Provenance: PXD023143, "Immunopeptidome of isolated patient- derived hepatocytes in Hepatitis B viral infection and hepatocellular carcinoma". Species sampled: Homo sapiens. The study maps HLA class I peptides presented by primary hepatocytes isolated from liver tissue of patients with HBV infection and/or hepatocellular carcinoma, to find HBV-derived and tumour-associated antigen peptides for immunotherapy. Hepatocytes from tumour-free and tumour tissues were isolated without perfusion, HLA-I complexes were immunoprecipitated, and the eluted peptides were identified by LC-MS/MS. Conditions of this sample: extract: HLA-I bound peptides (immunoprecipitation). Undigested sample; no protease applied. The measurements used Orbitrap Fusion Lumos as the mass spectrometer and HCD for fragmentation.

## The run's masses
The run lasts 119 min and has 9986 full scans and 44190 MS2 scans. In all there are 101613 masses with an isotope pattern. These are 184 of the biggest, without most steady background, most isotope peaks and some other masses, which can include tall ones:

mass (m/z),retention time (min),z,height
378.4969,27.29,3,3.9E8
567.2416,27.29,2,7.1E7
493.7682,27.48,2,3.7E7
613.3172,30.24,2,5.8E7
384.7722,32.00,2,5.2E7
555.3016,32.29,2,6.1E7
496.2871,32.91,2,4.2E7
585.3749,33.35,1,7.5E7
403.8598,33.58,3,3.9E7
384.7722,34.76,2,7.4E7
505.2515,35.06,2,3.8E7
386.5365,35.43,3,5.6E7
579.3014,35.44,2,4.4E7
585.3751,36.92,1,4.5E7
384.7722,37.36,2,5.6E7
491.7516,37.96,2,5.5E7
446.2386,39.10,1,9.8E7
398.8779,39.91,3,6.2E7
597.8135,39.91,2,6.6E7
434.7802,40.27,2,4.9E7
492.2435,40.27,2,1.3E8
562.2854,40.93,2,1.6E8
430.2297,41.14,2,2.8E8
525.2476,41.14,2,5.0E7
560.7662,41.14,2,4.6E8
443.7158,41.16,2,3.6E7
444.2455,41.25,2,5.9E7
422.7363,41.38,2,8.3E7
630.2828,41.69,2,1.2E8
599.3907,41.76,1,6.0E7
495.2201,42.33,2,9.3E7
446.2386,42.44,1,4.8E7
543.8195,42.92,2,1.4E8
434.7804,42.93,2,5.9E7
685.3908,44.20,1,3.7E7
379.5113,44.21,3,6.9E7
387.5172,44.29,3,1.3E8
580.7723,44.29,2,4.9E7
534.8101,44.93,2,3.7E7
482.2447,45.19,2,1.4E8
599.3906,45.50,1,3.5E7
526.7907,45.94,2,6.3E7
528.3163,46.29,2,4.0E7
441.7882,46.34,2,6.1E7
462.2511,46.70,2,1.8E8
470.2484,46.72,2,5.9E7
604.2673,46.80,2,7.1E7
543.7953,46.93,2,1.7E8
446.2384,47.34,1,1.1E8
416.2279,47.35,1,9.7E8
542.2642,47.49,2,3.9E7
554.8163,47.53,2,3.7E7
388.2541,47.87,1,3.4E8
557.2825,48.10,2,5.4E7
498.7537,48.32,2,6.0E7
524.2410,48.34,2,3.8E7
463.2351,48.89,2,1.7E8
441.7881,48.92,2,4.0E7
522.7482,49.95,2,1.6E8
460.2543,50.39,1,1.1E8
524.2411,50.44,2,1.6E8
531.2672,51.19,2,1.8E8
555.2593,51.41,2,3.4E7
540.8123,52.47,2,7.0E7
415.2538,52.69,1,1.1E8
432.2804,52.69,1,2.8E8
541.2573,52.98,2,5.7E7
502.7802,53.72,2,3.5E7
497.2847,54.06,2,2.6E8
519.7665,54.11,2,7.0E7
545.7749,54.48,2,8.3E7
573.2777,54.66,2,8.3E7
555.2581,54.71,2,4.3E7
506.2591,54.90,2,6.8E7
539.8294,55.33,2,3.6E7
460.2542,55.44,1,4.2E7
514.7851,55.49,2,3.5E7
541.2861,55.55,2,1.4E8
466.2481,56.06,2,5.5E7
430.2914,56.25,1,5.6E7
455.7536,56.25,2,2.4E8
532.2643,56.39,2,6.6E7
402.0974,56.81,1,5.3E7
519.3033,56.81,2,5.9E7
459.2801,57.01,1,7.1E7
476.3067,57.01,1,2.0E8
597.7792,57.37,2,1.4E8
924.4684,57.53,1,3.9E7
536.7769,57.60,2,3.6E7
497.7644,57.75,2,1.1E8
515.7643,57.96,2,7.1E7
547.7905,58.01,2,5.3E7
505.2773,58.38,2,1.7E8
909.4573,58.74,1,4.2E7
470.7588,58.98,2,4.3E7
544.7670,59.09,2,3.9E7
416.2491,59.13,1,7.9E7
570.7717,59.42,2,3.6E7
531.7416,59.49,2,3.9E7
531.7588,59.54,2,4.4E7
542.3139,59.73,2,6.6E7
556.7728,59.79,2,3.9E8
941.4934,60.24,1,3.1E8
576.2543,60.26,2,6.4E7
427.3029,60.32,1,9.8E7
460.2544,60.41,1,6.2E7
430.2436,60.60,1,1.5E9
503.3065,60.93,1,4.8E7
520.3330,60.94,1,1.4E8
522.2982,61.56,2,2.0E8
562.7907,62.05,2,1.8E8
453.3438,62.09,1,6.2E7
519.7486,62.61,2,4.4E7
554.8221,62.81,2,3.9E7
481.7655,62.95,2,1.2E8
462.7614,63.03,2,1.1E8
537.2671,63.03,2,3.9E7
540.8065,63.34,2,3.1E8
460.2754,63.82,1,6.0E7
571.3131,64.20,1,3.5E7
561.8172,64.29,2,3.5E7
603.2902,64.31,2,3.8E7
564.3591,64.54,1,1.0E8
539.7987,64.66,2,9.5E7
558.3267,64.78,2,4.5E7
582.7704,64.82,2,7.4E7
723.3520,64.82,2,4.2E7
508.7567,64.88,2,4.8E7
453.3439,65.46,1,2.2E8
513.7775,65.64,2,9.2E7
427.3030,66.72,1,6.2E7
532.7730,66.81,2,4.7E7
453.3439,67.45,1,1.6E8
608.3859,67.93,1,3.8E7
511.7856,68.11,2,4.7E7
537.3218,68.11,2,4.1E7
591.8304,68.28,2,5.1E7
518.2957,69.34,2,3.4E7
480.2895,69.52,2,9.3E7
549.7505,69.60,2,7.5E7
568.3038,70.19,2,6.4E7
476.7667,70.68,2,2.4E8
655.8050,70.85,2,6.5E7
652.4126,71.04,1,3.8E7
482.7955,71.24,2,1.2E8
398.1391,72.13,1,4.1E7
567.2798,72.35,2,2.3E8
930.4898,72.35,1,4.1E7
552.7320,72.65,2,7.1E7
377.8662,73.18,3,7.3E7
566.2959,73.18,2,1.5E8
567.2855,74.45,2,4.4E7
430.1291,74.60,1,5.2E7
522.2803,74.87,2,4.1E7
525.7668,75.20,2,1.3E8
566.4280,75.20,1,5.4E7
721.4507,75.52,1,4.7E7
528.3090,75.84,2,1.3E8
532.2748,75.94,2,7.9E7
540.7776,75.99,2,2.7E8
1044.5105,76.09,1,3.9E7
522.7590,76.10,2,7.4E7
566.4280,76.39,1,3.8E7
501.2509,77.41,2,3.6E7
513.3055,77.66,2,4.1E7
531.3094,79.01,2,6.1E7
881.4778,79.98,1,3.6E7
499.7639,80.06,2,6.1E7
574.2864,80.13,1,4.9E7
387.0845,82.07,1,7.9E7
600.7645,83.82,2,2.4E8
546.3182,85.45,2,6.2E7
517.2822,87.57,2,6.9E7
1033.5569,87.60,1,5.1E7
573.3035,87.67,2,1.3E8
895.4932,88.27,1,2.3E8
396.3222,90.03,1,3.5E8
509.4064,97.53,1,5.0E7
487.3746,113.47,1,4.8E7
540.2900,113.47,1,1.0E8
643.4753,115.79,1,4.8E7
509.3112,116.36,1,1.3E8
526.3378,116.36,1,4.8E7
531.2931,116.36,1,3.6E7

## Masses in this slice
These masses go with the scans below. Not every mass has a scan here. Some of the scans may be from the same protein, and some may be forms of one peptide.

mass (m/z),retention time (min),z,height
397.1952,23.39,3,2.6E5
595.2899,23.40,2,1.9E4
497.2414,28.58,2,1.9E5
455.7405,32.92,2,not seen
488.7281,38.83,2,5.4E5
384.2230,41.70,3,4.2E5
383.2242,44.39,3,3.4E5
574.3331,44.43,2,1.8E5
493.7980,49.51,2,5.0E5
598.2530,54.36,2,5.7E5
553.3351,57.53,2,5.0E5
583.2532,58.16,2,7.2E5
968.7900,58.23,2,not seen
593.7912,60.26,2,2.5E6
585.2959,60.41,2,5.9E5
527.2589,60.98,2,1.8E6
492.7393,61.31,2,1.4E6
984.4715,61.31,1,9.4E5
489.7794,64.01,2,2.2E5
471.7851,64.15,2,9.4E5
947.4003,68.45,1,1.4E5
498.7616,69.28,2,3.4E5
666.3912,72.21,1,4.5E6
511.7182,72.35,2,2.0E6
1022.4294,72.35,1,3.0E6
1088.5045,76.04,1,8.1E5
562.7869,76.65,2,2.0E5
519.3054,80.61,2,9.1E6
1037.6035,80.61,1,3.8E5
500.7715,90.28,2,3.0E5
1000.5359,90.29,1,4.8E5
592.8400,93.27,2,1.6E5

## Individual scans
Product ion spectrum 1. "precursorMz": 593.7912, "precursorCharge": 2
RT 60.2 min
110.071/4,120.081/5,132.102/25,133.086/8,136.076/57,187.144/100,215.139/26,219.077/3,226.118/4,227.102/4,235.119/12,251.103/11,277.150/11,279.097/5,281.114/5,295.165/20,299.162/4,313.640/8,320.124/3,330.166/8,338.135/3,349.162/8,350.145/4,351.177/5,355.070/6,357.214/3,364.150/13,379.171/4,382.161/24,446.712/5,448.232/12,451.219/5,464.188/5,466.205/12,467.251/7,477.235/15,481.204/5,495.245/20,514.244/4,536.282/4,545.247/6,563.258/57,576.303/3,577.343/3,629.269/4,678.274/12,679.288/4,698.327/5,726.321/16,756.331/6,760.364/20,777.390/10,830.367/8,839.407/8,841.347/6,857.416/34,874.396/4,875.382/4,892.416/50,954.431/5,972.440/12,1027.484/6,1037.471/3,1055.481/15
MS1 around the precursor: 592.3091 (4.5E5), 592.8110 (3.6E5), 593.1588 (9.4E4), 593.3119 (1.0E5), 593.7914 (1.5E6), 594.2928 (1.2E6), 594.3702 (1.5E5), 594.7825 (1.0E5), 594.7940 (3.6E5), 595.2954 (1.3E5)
Best candidate: TLDPHNVDYL
Confidence: confident
Protein: Alkaline phosphatase, tissue-nonspecific isozyme (ALPL, P05186)
Assigned peaks:
* 110.071 = imm(H)
* 132.102 = y1
* 136.076 = imm(Y)
* 187.144 = a2
* 215.139 = b2
* 235.119 = internal PH
* 251.103 = internal DY-CO
* 279.097 = internal DY
* 295.165 = y2
* 330.166 = b3
* 349.162 = internal PHN
* 350.145 = internal DPH
* 351.177 = internal HNV
* 446.712 = b8^2
* 448.232 = internal PHNV
* 464.188 = internal DPHN
* 466.205 = internal HNVD
* 563.258 = internal PHNVD
* 726.321 = internal PHNVDY
* 760.364 = y6
* 777.390 = b7
* 839.407 = y7-H2O
* 857.416 = y7
* 875.382 = b8-NH3
* 892.416 = b8
* 954.431 = y8-H2O
* 972.440 = y8
* 1027.484 = a9
* 1037.471 = b9-H2O
* 1055.481 = b9

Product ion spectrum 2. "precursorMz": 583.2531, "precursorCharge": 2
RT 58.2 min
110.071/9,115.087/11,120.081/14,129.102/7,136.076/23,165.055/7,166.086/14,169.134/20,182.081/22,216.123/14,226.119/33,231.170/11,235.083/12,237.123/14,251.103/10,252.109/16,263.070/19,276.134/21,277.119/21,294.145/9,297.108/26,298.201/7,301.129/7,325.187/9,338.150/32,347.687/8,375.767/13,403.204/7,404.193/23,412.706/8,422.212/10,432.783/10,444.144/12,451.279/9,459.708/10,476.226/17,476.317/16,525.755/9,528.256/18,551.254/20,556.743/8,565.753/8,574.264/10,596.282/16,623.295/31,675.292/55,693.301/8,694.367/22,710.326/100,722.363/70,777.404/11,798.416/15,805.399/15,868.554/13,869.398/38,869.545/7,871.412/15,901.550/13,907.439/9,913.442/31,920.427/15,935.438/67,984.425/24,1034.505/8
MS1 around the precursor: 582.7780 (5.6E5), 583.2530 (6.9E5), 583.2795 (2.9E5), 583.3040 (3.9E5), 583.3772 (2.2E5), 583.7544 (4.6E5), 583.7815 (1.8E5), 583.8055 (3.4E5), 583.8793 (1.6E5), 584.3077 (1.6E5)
Best candidate: FRGDFVM[Oxidation]DY
Confidence: confident
Protein: UDP-glucuronosyltransferase 1A4 (UGT1A4, P22310) (or a close relative)
Assigned peaks:
* 120.081 = imm(F)
* 136.076 = imm(Y)
* 182.081 = y1
* 297.108 = y2
* 444.144 = y3
* 476.226 = b4
* 551.254 = precursor-CH4SO^2
* 623.295 = b5
* 694.367 = a6
* 722.363 = b6
* 805.399 = b7-CH4SO
* 869.398 = b7
* 920.427 = b8-CH4SO
* 984.425 = b8
Likely also present: RYFENPQVI (2+), giving y2 231.170, b4 596.282, b5 710.326, b7 935.438, b8 1034.505

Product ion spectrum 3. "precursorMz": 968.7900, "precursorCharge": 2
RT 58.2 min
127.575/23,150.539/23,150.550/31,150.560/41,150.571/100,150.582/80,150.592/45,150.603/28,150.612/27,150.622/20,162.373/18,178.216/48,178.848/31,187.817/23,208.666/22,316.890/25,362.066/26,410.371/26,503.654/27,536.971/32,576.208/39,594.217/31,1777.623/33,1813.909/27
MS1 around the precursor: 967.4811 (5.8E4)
Best candidate: no reliable match

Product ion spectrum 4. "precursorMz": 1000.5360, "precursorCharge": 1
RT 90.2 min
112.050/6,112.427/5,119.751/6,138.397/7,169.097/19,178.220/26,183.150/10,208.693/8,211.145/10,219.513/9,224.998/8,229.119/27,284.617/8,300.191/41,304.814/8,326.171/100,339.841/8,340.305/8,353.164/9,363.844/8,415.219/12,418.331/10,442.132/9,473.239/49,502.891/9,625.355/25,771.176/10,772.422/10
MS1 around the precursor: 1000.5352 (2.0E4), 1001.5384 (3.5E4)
Best candidate: VEFPLDPAL
Confidence: confident
Protein: Pre-mRNA-splicing factor ATP-dependent RNA helicase PRP16 (DHX38, Q92620)
Assigned peaks:
* 229.119 = b2
* 300.191 = y3
* 326.171 = internal PLD
* 415.219 = y4
* 473.239 = b4
* 625.355 = y6
* 772.422 = y7

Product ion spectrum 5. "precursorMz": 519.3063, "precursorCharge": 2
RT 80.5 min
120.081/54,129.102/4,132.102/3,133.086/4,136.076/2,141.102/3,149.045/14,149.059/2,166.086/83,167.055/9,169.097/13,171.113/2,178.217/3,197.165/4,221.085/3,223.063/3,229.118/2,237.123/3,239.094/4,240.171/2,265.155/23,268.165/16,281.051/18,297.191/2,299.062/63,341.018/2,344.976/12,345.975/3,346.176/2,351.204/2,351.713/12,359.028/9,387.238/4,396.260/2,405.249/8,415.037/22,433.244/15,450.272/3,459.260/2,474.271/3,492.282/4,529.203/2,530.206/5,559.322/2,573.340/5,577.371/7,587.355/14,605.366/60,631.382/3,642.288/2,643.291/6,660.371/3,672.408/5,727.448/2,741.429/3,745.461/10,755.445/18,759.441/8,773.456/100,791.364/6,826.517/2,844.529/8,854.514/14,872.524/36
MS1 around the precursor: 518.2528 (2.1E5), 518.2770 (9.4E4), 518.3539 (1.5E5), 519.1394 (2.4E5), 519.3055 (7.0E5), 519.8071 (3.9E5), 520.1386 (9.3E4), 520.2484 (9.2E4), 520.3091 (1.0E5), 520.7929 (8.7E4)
Best candidate: KYLSIPAVF
Confidence: confident
Protein: UDP-glucuronosyltransferase 1A4 (UGT1A4, P22310) (or a close relative)
Assigned peaks:
* 120.081 = imm(F)
* 136.076 = imm(Y)
* 141.102 = internal PA-CO
* 166.086 = y1
* 169.097 = internal PA
* 171.113 = internal AV
* 265.155 = y2
* 268.165 = internal PAV
* 351.713 = b6^2
* 405.249 = b3
* 433.244 = y4
* 474.271 = b4-H2O
* 492.282 = b4
* 577.371 = a5
* 587.355 = b5-H2O
* 605.366 = b5
* 745.461 = a7
* 755.445 = b7-H2O
* 773.456 = b7
* 844.529 = a8
* 854.514 = b8-H2O
* 872.524 = b8

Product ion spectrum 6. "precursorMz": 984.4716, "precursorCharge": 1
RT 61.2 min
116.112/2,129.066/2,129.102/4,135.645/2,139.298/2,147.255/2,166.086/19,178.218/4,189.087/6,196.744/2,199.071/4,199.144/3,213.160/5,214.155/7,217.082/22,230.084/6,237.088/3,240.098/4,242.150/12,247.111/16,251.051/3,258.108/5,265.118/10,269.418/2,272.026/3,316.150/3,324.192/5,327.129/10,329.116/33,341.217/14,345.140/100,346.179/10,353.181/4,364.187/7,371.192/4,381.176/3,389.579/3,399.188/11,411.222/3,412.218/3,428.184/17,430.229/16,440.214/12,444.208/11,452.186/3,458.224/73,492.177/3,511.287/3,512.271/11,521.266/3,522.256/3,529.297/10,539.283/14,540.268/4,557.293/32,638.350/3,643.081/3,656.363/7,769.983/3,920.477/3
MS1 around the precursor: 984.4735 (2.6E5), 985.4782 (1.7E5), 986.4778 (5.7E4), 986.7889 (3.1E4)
Best candidate: SEQLVVM[Oxidation]Y
Confidence: confident
Protein: Nucleus accumbens-associated protein 2 (NACC2, Q96BF6)
Assigned peaks:
* 189.087 = a2
* 199.144 = internal VV
* 213.160 = internal LV
* 214.155 = internal QL-CO
* 217.082 = b2
* 240.098 = internal EQ-H2O
* 242.150 = internal QL
* 247.111 = internal VM[Oxidation]
* 258.108 = internal EQ
* 265.118 = y2-CH4SO
* 329.116 = y2
* 341.217 = internal QLV
* 345.140 = b3
* 346.179 = internal VVM[Oxidation]
* 353.181 = internal EQL-H2O
* 364.187 = y3-CH4SO
* 371.192 = internal EQL
* 428.184 = y3
* 430.229 = a4
* 440.214 = b4-H2O
* 458.224 = b4
* 529.297 = a5
* 539.283 = b5-H2O
* 540.268 = b5-NH3
* 557.293 = b5
* 638.350 = b6-H2O
* 656.363 = b6
* 920.477 = precursor-CH4SO

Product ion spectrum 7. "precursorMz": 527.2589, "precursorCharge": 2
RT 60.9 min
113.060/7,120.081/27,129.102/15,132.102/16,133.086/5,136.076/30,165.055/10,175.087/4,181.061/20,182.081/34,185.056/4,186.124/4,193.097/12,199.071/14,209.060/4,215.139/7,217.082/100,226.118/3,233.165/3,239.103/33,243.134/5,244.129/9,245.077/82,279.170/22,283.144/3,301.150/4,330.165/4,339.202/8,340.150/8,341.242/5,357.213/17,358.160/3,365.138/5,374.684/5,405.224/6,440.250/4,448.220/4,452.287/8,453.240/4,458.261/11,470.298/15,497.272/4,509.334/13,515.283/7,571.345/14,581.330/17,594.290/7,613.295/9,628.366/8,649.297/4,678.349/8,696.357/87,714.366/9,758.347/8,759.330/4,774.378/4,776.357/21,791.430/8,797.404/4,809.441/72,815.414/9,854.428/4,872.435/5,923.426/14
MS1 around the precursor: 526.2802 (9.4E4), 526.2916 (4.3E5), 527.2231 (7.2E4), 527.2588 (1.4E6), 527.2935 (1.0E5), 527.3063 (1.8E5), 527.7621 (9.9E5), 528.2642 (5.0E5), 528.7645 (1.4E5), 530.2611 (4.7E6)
Best candidate: DEIDKLTGY
Confidence: confident
Protein: Dual 3',5'-cyclic-AMP and -GMP phosphodiesterase 11A (PDE11A, Q9HCR9)
Assigned peaks:
* 136.076 = imm(Y)
* 182.081 = y1
* 215.139 = internal LT
* 217.082 = a2
* 239.103 = y2
* 243.134 = internal EI
* 244.129 = internal DK
* 245.077 = b2
* 330.165 = a3
* 340.150 = y3
* 357.213 = internal IDK
* 358.160 = b3
* 405.224 = y7^2
* 458.261 = internal DKLT
* 470.298 = internal IDKL
* 581.330 = y5
* 678.349 = y6-H2O
* 696.357 = y6
* 714.366 = b6
* 791.430 = y7-H2O
* 797.404 = b7-H2O
* 809.441 = y7
* 815.414 = b7
* 854.428 = b8-H2O
* 872.435 = b8

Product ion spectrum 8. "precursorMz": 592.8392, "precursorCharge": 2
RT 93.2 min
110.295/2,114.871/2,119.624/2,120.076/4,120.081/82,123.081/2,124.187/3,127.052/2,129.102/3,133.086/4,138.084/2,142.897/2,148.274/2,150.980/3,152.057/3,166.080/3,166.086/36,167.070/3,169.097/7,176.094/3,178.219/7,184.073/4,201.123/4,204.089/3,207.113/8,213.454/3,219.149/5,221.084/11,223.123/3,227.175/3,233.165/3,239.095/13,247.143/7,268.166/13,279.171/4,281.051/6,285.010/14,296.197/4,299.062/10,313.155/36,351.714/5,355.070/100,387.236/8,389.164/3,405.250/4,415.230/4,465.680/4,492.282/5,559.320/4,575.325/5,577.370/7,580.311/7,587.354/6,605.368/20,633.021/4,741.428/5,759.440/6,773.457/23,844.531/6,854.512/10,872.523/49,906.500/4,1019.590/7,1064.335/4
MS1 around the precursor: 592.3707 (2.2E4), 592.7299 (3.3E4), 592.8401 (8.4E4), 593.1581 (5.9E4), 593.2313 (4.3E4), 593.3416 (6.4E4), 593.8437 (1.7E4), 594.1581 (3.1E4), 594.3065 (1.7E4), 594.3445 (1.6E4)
Against scan 5, this peptide measures about 147.07 Da heavier. The peaks in common include scan 5's b3, b4, b5, b6^2, b7, b8 and y1. Shifted by that mass: scan 5's y4 to 580.311 (y5 here).
Best candidate: KYLSIPAVFF
Confidence: confident
Protein: UDP-glucuronosyltransferase 1A4 (UGT1A4, P22310) (or a close relative)
Assigned peaks:
* 120.081 = imm(F)
* 166.086 = y1
* 169.097 = internal PA
* 201.123 = internal LS
* 219.149 = internal VF-CO
* 247.143 = internal VF
* 268.166 = internal PAV
* 313.155 = y2
* 351.714 = b6^2
* 387.236 = b7^2
* 405.250 = b3
* 492.282 = b4
* 577.370 = a5
* 580.311 = y5
* 587.354 = b5-H2O
* 605.368 = b5
* 773.457 = b7
* 844.531 = a8
* 854.512 = b8-H2O
* 872.523 = b8
* 1019.590 = b9

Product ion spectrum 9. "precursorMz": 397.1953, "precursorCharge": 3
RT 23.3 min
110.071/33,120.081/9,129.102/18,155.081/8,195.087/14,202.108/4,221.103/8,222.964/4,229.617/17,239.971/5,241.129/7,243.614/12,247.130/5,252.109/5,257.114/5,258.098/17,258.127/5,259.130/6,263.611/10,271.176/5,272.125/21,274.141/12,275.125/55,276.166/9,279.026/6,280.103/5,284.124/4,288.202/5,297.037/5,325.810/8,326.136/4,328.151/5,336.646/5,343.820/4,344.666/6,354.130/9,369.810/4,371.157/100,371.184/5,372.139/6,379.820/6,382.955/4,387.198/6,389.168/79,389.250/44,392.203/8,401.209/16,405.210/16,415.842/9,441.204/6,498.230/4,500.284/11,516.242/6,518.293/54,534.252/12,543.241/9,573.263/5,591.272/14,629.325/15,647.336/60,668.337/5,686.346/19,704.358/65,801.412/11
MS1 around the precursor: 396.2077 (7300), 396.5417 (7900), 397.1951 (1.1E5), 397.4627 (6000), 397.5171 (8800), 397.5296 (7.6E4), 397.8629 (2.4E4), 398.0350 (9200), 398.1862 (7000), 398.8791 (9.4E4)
Best candidate: HHNPGEETRL
Confidence: confident
Protein: Alkaline phosphatase, tissue-nonspecific isozyme (ALPL, P05186)
Assigned peaks:
* 110.071 = imm(H)
* 155.081 = internal PG
* 195.087 = b3^2
* 243.614 = b4^2
* 247.130 = a2
* 252.109 = internal HN
* 257.114 = b2-H2O
* 263.611 = b5-NH3^2
* 271.176 = y2-NH3
* 272.125 = b5^2
* 275.125 = b2
* 284.124 = internal PGE
* 288.202 = y2
* 336.646 = b6^2
* 371.157 = b3-H2O
* 372.139 = b3-NH3
* 387.198 = internal ETR
* 389.168 = b3
* 389.250 = y3
* 392.203 = y7-H2O^2
* 401.209 = y7^2
* 500.284 = y4-H2O
* 516.242 = internal EETR
* 518.293 = y4
* 543.241 = b5
* 629.325 = y5-H2O
* 647.336 = y5
* 686.346 = y6-H2O
* 704.358 = y6
* 801.412 = y7

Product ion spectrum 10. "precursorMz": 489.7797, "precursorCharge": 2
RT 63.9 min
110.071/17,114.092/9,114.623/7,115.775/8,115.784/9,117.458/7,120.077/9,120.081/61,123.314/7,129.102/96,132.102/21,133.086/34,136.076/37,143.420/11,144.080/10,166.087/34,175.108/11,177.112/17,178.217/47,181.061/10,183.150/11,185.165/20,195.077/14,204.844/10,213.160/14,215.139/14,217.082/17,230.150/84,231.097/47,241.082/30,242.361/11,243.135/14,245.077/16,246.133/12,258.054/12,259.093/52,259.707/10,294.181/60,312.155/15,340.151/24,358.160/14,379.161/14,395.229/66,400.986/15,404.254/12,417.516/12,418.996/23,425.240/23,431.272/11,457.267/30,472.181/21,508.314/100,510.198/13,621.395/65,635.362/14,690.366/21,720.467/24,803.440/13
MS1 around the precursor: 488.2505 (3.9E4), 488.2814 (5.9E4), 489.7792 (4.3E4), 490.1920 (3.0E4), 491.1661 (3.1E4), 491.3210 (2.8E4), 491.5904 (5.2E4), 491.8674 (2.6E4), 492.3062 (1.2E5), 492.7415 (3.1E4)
Best candidate: EEVLLTFK
Confidence: confident
Protein: Adhesion G-protein coupled receptor G2 (ADGRG2, Q8IZP9)
Assigned peaks:
* 120.081 = imm(F)
* 129.102 = y1-H2O
* 231.097 = a2
* 241.082 = b2-H2O
* 259.093 = b2
* 294.181 = y2
* 340.151 = b3-H2O
* 358.160 = b3
* 395.229 = y3
* 508.314 = y4
* 621.395 = y5
* 720.467 = y6

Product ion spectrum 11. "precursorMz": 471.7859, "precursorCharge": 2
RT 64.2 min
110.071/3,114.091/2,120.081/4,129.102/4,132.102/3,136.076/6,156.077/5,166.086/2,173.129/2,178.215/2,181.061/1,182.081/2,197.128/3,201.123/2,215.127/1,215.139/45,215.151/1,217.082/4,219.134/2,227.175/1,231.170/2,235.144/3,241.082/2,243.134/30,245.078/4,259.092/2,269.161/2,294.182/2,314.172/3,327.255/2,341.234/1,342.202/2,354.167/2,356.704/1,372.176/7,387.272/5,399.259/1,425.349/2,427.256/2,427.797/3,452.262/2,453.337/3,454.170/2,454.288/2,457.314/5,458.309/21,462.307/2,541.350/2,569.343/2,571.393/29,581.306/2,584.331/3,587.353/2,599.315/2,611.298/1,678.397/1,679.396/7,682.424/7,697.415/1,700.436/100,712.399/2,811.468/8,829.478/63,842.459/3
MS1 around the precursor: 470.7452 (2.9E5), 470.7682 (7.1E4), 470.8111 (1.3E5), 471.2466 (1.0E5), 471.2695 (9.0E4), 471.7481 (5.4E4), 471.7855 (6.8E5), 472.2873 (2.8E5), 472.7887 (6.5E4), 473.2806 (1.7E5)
Best candidate: IEELARVL
Confidence: confident
Protein: Terminal uridylyltransferase 7 (TUT7, Q5VYS8)
Assigned peaks:
* 114.091 = y1-H2O
* 132.102 = y1
* 215.139 = a2
* 231.170 = y2
* 241.082 = internal EE-H2O
* 243.134 = b2
* 259.092 = internal EE
* 314.172 = internal ELA
* 354.167 = b3-H2O
* 356.704 = b6^2
* 372.176 = b3
* 387.272 = y3
* 458.309 = y4
* 571.393 = y5
* 682.424 = y6-H2O
* 700.436 = y6
* 712.399 = b6
* 811.468 = b7
* 829.478 = y7

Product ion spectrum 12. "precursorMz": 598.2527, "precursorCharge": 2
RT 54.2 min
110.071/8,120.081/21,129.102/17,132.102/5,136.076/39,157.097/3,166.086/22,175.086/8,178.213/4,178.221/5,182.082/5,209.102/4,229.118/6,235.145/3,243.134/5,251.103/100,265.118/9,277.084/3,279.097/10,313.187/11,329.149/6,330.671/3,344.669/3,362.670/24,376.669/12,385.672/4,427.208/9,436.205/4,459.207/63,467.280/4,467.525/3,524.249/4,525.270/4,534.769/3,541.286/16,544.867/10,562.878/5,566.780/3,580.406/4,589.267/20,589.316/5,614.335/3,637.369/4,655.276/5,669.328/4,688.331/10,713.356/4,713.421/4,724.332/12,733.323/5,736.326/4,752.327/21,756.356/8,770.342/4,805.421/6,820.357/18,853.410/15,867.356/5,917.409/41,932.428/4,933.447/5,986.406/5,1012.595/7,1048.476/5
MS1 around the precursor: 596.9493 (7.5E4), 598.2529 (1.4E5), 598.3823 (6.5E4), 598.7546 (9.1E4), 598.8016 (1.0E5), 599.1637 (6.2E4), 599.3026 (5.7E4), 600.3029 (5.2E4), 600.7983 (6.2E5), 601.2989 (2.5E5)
Best candidate: DYPSKM[Oxidation]EYF
Confidence: confident
Protein: Terminal uridylyltransferase 7 (TUT7, Q5VYS8)
Assigned peaks:
* 120.081 = imm(F)
* 136.076 = imm(Y)
* 166.086 = y1
* 251.103 = a2
* 277.084 = internal M[Oxidation]E
* 279.097 = b2
* 313.187 = internal PSK
* 329.149 = y2
* 427.208 = y7-CH4SO^2
* 459.207 = y7^2
* 589.267 = internal PSKM[Oxidation]E
* 669.328 = y5-CH4SO
* 733.323 = y5
* 752.327 = internal PSKM[Oxidation]EY
* 756.356 = y6-CH4SO
* 820.357 = y6
* 853.410 = y7-CH4SO
* 867.356 = b7
* 917.409 = y7

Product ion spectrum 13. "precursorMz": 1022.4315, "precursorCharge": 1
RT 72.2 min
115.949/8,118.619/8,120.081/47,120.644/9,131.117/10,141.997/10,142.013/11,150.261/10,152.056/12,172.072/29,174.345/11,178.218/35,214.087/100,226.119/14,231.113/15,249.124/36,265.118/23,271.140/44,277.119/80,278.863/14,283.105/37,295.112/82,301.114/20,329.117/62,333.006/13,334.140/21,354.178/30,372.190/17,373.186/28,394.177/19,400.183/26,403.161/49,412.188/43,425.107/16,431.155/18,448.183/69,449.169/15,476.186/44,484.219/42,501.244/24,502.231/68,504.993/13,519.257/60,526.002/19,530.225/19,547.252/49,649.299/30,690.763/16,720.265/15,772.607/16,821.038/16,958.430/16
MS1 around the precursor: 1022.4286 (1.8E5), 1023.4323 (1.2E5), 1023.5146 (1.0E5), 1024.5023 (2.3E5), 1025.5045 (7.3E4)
Best candidate: FEGNVFM[Oxidation]Y
Confidence: confident
Protein: Cell cycle control protein 50A (TMEM30A, Q9NV96)
Assigned peaks:
* 120.081 = imm(F)
* 249.124 = a2
* 265.118 = y2-CH4SO
* 271.140 = internal GNV
* 277.119 = b2
* 283.105 = internal EGN-H2O
* 301.114 = internal EGN
* 329.117 = y2
* 334.140 = b3
* 394.177 = internal VFM[Oxidation]
* 400.183 = internal EGNV
* 412.188 = y3-CH4SO
* 431.155 = b4-NH3
* 448.183 = b4
* 476.186 = y3
* 519.257 = a5
* 530.225 = b5-NH3
* 547.252 = b5
* 958.430 = precursor-CH4SO

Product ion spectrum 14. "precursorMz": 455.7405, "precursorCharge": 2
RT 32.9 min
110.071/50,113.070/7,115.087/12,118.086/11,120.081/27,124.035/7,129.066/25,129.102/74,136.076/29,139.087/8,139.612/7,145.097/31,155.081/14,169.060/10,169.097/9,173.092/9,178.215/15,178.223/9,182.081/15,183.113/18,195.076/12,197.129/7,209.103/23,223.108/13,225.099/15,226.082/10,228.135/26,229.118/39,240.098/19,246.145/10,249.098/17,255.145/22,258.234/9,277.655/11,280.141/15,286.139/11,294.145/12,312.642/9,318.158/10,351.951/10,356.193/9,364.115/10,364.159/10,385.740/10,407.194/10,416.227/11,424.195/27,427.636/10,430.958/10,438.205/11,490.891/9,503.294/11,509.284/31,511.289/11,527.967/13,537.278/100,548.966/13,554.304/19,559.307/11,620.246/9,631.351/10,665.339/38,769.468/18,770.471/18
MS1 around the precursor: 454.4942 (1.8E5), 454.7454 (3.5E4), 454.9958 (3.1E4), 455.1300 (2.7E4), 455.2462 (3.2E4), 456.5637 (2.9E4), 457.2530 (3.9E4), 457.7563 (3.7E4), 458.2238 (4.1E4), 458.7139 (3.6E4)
Best candidate: AHASGLQQV
Confidence: confident
Protein: CCAAT/enhancer-binding protein gamma (CEBPG, P53567)
Assigned peaks:
* 110.071 = imm(H)
* 118.086 = y1
* 209.103 = b2
* 228.135 = y2-H2O
* 229.118 = y2-NH3
* 246.145 = y2
* 280.141 = b3
* 356.193 = y3-H2O
* 424.195 = b5
* 509.284 = a6
* 537.278 = b6
* 665.339 = b7

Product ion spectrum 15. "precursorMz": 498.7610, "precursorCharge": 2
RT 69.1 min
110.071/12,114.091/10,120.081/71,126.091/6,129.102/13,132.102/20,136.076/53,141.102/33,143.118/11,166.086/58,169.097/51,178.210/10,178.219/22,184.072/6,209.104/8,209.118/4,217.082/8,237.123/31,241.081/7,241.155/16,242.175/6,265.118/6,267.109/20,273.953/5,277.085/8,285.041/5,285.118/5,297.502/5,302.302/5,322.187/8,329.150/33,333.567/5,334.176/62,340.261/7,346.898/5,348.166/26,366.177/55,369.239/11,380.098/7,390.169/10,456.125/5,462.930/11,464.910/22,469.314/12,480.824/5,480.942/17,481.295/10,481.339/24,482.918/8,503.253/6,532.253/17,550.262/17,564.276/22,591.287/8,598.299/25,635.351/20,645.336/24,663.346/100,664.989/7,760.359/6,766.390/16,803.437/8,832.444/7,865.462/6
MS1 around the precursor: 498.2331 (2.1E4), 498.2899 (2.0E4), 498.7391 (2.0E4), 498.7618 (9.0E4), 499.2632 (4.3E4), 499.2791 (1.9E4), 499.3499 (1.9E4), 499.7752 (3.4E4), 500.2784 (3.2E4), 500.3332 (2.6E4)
Best candidate: HEVPSLPAF
Confidence: confident
Protein: Fanconi anemia core complex-associated protein 20 (FAAP20, Q6NZ36)
Assigned peaks:
* 110.071 = imm(H)
* 120.081 = imm(F)
* 141.102 = internal PA-CO
* 166.086 = y1
* 169.097 = internal PA
* 237.123 = y2
* 267.109 = b2
* 334.176 = y3
* 348.166 = b3-H2O
* 366.177 = b3
* 532.253 = b5-H2O
* 550.262 = b5
* 635.351 = a6
* 645.336 = b6-H2O
* 663.346 = b6

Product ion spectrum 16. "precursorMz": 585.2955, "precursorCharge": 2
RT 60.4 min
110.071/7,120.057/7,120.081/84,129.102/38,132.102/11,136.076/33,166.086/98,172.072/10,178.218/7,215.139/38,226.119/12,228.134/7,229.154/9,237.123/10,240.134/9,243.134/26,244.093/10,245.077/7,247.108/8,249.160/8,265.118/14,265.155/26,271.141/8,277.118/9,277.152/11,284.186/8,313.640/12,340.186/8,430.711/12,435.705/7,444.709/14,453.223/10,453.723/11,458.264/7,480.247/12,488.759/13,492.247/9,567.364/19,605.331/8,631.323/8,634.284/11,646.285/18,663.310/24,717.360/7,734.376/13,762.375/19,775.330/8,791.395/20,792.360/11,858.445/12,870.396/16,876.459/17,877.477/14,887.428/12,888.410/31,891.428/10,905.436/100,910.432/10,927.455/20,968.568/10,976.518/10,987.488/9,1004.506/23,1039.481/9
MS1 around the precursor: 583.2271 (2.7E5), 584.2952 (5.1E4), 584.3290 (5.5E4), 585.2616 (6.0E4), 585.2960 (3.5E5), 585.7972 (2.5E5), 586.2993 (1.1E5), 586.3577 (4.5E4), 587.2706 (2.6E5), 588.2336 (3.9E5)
Best candidate: LEKSFEGNVF
Confidence: confident
Protein: Cell cycle control protein 50A (TMEM30A, Q9NV96)
Assigned peaks:
* 120.081 = imm(F)
* 166.086 = y1
* 172.072 = internal GN
* 215.139 = a2
* 243.134 = b2
* 265.155 = y2
* 271.141 = internal GNV
* 277.118 = internal FE
* 444.709 = b8-NH3^2
* 453.223 = b8^2
* 453.723 = b8^2+i
* 458.264 = b4
* 492.247 = internal EKSF
* 605.331 = b5
* 734.376 = b6
* 791.395 = b7
* 887.428 = b8-H2O
* 888.410 = b8-NH3
* 905.436 = b8
* 910.432 = y8-NH3
* 927.455 = y8
* 976.518 = a9
* 987.488 = b9-NH3
* 1004.506 = b9
* 1039.481 = y9-NH3

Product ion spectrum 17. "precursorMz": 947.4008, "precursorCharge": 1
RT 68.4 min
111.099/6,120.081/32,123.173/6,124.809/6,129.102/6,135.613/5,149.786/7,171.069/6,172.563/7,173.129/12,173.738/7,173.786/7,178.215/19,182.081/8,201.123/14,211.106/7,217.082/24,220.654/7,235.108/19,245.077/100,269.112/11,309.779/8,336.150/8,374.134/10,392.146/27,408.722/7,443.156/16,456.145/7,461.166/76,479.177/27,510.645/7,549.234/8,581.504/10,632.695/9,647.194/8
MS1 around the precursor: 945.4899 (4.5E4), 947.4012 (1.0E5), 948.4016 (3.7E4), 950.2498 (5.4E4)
Best candidate: DEFSISSY
Confidence: confident
Protein: Probable E3 ubiquitin-protein ligase MID2 (MID2, Q9UJV3)
Assigned peaks:
* 120.081 = imm(F)
* 173.129 = internal SI-CO
* 182.081 = y1
* 201.123 = internal SI
* 217.082 = a2
* 235.108 = internal FS
* 245.077 = b2
* 269.112 = y2
* 392.146 = b3
* 461.166 = b4-H2O
* 479.177 = b4

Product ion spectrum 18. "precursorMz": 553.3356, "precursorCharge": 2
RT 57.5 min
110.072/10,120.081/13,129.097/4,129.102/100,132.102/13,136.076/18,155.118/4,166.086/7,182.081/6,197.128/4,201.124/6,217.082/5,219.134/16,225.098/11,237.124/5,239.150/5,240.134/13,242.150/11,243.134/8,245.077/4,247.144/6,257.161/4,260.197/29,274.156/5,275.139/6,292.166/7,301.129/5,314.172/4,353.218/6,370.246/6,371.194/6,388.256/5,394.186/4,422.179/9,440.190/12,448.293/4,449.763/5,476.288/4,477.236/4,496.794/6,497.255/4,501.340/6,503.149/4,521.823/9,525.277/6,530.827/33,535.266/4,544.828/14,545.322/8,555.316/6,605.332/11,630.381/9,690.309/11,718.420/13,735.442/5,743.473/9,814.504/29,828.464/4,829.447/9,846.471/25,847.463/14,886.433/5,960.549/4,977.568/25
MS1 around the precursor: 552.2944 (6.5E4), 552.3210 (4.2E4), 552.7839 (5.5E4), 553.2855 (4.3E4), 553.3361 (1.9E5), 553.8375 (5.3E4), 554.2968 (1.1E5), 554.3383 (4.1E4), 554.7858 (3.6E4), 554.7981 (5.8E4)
Best candidate: KYALELQKL
Confidence: confident
Protein: Alkaline phosphatase, tissue-nonspecific isozyme (ALPL, P05186)
Assigned peaks:
* 132.102 = y1
* 136.076 = imm(Y)
* 260.197 = y2
* 274.156 = b2-H2O
* 275.139 = b2-NH3
* 292.166 = b2
* 314.172 = internal ALE
* 370.246 = y3-H2O
* 371.194 = internal ELQ
* 388.256 = y3
* 448.293 = a4
* 476.288 = b4
* 477.236 = internal YALE
* 501.340 = y4
* 605.332 = b5
* 630.381 = y5
* 718.420 = b6
* 743.473 = y6
* 814.504 = y7
* 828.464 = b7-H2O
* 829.447 = b7-NH3
* 846.471 = b7
* 960.549 = y8-NH3
* 977.568 = y8

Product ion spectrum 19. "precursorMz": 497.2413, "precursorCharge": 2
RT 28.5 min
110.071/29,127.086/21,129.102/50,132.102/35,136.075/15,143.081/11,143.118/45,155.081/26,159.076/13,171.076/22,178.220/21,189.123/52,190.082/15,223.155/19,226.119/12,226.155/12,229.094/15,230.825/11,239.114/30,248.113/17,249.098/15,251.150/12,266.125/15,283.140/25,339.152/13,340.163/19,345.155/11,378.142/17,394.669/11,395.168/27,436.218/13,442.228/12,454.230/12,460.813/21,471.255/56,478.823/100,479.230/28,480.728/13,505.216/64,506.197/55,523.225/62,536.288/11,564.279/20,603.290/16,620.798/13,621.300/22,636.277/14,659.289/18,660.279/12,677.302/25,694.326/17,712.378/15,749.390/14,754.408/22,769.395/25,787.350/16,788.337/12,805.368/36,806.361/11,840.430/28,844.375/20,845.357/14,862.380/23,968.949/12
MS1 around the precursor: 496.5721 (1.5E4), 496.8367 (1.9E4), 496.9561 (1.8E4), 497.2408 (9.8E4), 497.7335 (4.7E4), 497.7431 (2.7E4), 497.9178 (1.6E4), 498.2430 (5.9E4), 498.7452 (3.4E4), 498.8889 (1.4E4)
Best candidate: QHEQPGQGI
Confidence: confident
Protein: Lipopolysaccharide-responsive and beige-like anchor protein (LRBA, P50851)
Assigned peaks:
* 110.071 = imm(H)
* 127.086 = internal PG-CO
* 132.102 = y1
* 155.081 = internal PG
* 189.123 = y2
* 226.119 = internal QP
* 248.113 = b2-H2O
* 249.098 = b2-NH3
* 266.125 = b2
* 283.140 = internal QPG
* 339.152 = b6^2
* 340.163 = internal PGQG
* 378.142 = b3-NH3
* 394.669 = b7-NH3^2
* 395.168 = b3
* 454.230 = y5-NH3
* 471.255 = y5
* 505.216 = b4-H2O
* 506.197 = b4-NH3
* 523.225 = b4
* 659.289 = b6-H2O
* 660.279 = b6-NH3
* 677.302 = b6
* 787.350 = b7-H2O
* 788.337 = b7-NH3
* 805.368 = b7
* 844.375 = b8-H2O
* 845.357 = b8-NH3
* 862.380 = b8

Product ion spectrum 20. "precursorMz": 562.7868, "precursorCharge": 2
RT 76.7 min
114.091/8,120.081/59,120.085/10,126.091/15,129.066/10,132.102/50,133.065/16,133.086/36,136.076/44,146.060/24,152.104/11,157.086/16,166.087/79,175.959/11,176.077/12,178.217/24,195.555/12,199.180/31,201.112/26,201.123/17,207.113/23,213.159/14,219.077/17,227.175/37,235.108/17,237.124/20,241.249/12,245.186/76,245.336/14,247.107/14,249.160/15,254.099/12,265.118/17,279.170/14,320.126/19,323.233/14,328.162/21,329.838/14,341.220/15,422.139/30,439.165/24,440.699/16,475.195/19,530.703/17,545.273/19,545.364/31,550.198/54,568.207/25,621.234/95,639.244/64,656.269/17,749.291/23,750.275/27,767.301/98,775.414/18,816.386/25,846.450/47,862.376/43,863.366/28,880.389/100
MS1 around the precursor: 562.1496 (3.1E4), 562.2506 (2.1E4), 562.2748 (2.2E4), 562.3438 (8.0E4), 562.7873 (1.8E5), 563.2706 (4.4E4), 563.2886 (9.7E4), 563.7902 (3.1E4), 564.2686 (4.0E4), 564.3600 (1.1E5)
Best candidate: EYM[Oxidation]QAQLLL
Confidence: confident
Protein: tRNA (cytidine(32)/guanosine(34)-2'-O)-methyltransferase (FTSJ1, Q9UET6)
Assigned peaks:
* 114.091 = y1-H2O
* 132.102 = y1
* 136.076 = imm(Y)
* 227.175 = y2-H2O
* 245.186 = y2
* 265.118 = a2
* 328.162 = internal QAQ
* 422.139 = b3-H2O
* 439.165 = internal YM[Oxidation]Q
* 475.195 = internal M[Oxidation]QAQ
* 550.198 = b4-H2O
* 568.207 = b4
* 621.234 = b5-H2O
* 639.244 = b5
* 749.291 = b6-H2O
* 750.275 = b6-NH3
* 767.301 = b6
* 816.386 = b7-CH4SO
* 862.376 = b7-H2O
* 863.366 = b7-NH3
* 880.389 = b7

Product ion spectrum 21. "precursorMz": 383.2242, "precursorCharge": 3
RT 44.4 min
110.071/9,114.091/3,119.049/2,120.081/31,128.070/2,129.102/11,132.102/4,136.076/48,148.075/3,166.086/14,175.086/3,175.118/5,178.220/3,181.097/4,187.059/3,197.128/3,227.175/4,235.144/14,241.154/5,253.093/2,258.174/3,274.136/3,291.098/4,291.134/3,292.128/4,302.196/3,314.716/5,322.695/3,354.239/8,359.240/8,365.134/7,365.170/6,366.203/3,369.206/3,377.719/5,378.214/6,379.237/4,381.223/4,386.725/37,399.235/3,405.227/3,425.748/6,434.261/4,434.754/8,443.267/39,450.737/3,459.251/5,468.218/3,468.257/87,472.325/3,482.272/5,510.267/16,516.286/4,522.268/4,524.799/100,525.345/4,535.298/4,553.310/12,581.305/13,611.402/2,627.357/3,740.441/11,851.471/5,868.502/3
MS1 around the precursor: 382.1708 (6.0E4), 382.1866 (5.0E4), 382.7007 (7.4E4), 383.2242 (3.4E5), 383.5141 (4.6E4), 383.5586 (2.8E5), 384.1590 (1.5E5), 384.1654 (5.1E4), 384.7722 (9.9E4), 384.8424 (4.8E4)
Best candidate: VYQERLARL
Confidence: confident
Protein: Liprin-beta-1 (PPFIBP1, Q86W92)
Assigned peaks:
* 114.091 = y1-H2O
* 132.102 = y1
* 136.076 = imm(Y)
* 235.144 = a2
* 314.716 = y5^2
* 359.240 = y3
* 379.237 = y6^2
* 381.223 = internal ERL-H2O
* 399.235 = internal ERL
* 434.261 = y7-H2O^2
* 434.754 = y7-NH3^2
* 443.267 = y7^2
* 472.325 = y4
* 516.286 = y8-NH3^2
* 524.799 = y8^2
* 611.402 = y5-NH3
* 740.441 = y6-NH3
* 868.502 = y7-NH3

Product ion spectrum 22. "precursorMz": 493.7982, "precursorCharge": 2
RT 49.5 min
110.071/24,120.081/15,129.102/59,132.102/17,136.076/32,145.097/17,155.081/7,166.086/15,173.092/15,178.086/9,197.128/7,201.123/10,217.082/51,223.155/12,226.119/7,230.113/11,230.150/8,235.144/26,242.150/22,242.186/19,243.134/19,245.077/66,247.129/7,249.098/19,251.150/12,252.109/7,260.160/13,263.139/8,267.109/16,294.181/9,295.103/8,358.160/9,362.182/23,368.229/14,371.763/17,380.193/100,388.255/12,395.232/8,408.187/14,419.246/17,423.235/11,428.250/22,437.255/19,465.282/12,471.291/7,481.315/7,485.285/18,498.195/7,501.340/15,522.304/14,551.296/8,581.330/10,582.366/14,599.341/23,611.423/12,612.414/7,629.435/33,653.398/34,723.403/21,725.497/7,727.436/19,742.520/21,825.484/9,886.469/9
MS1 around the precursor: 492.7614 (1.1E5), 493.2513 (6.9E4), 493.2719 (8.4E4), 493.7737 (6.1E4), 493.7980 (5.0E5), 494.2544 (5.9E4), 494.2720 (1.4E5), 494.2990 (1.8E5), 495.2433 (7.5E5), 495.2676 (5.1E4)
Best candidate: DELKLKQL
Confidence: confident
Protein: Tyrosine-protein kinase Fer (FER, P16591)
Assigned peaks:
* 132.102 = y1
* 217.082 = a2
* 242.150 = y2-H2O
* 243.134 = y2-NH3
* 245.077 = b2
* 260.160 = y2
* 358.160 = b3
* 371.763 = y6^2
* 388.255 = y3
* 419.246 = b7-H2O^2
* 428.250 = b7^2
* 485.285 = precursor-NH3^2
* 501.340 = y4
* 581.330 = b5-H2O
* 599.341 = b5
* 612.414 = y5-NH3
* 629.435 = y5
* 725.497 = y6-NH3
* 727.436 = b6
* 742.520 = y6

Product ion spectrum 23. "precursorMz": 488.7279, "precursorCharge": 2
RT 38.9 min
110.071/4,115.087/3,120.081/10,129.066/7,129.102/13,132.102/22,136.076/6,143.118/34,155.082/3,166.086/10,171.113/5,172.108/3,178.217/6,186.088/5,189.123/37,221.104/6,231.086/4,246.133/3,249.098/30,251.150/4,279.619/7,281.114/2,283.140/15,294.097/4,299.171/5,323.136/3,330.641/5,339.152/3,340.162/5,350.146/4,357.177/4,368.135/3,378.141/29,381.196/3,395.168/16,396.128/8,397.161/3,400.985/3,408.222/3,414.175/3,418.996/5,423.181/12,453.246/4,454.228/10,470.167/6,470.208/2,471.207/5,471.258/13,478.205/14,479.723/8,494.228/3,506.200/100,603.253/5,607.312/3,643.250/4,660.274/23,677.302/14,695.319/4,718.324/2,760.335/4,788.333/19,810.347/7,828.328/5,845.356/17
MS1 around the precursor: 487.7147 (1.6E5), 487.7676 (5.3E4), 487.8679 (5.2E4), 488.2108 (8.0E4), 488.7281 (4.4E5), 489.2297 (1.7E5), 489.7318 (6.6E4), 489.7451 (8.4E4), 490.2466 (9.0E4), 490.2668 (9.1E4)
Compared with scan 19, this peptide measures about 17.03 Da lighter. The peaks in common include scan 19's y1, y2 and y5. Shifted by that mass, divided by the ion's charge: scan 19's b2 to 249.098, b3 to 378.141, b4 to 506.200, b6 to 660.274, b6^2 to 330.641.
Best candidate: [Gln->pyro-Glu]-QHEQPGQGI
Confidence: confident
Protein: Lipopolysaccharide-responsive and beige-like anchor protein (LRBA, P50851)
Assigned peaks:
* 110.071 = imm(H)
* 132.102 = y1
* 155.082 = internal PG
* 171.113 = y2-H2O
* 186.088 = internal GQ
* 189.123 = y2
* 221.104 = a2
* 231.086 = b2-H2O
* 249.098 = b2
* 283.140 = internal QPG
* 299.171 = y3-H2O
* 330.641 = b6^2
* 340.162 = internal PGQG
* 350.146 = a3
* 357.177 = y4-NH3
* 378.141 = b3
* 395.168 = internal HEQ
* 414.175 = b8-H2O^2
* 423.181 = b8^2
* 454.228 = y5-NH3
* 471.258 = y5
* 478.205 = a4
* 479.723 = precursor-H2O^2
* 506.200 = b4
* 603.253 = b5
* 643.250 = b6-NH3
* 660.274 = b6
* 760.335 = a7
* 788.333 = b7
* 828.328 = b8-NH3
* 845.356 = b8

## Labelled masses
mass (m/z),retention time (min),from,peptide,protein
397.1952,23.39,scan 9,HHNPGEETRL,ALPL
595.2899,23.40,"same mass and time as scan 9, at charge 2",HHNPGEETRL,ALPL
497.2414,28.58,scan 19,QHEQPGQGI,LRBA
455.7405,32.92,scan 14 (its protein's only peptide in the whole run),AHASGLQQV,CEBPG (rests on one peptide)
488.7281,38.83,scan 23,[Gln->pyro-Glu]-QHEQPGQGI,LRBA
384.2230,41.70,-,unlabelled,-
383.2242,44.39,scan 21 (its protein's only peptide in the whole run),VYQERLARL,PPFIBP1 (rests on one peptide)
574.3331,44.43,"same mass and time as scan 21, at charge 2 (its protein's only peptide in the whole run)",VYQERLARL,PPFIBP1 (rests on one peptide)
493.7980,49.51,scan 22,DELKLKQL,FER
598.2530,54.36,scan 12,DYPSKM[Oxidation]EYF,TUT7
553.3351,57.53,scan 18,KYALELQKL,ALPL
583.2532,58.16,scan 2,FRGDFVM[Oxidation]DY,UGT1A4 (or a close relative)
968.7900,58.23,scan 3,unlabelled,-
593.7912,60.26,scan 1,TLDPHNVDYL,ALPL
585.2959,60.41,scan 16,LEKSFEGNVF,TMEM30A
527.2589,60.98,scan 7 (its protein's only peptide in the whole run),DEIDKLTGY,PDE11A (rests on one peptide)
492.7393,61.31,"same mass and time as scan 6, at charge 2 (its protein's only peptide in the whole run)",SEQLVVM[Oxidation]Y,NACC2 (rests on one peptide)
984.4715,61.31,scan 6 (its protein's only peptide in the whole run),SEQLVVM[Oxidation]Y,NACC2 (rests on one peptide)
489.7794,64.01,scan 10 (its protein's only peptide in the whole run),EEVLLTFK,ADGRG2 (rests on one peptide)
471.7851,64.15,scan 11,IEELARVL,TUT7
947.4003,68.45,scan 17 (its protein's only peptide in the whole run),DEFSISSY,MID2 (rests on one peptide)
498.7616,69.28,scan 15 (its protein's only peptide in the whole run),HEVPSLPAF,FAAP20 (rests on one peptide)
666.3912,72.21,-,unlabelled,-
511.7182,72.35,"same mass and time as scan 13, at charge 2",FEGNVFM[Oxidation]Y,TMEM30A
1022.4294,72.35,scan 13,FEGNVFM[Oxidation]Y,TMEM30A
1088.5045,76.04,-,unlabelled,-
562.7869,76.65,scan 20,EYM[Oxidation]QAQLLL,FTSJ1
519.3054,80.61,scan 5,KYLSIPAVF,UGT1A4 (or a close relative)
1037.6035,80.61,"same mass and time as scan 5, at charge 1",KYLSIPAVF,UGT1A4 (or a close relative)
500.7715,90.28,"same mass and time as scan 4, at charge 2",VEFPLDPAL,DHX38
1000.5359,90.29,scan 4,VEFPLDPAL,DHX38
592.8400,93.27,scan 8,KYLSIPAVFF,UGT1A4 (or a close relative)

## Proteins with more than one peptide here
- Scans 1, 9 and 18: 3 peptides of Alkaline phosphatase, tissue-nonspecific isozyme (ALPL, P05186). These scans cover residues 38-46, 78-87 and 277-286 of its 524 residues.
- Scans 2, 5 and 8: 3 peptides of UDP-glucuronosyltransferase 1A4 (UGT1A4, P22310). These scans cover residues 163-172 and 257-265 of its 534 residues. Each could also come from a close relative.
- Scans 11 and 12: 2 peptides of Terminal uridylyltransferase 7 (TUT7, Q5VYS8). These scans cover residues 1080-1087 and 1321-1329 of its 1495 residues.
- Scans 13 and 16: 2 peptides of Cell cycle control protein 50A (TMEM30A, Q9NV96). These scans cover residues 110-121 of its 361 residues.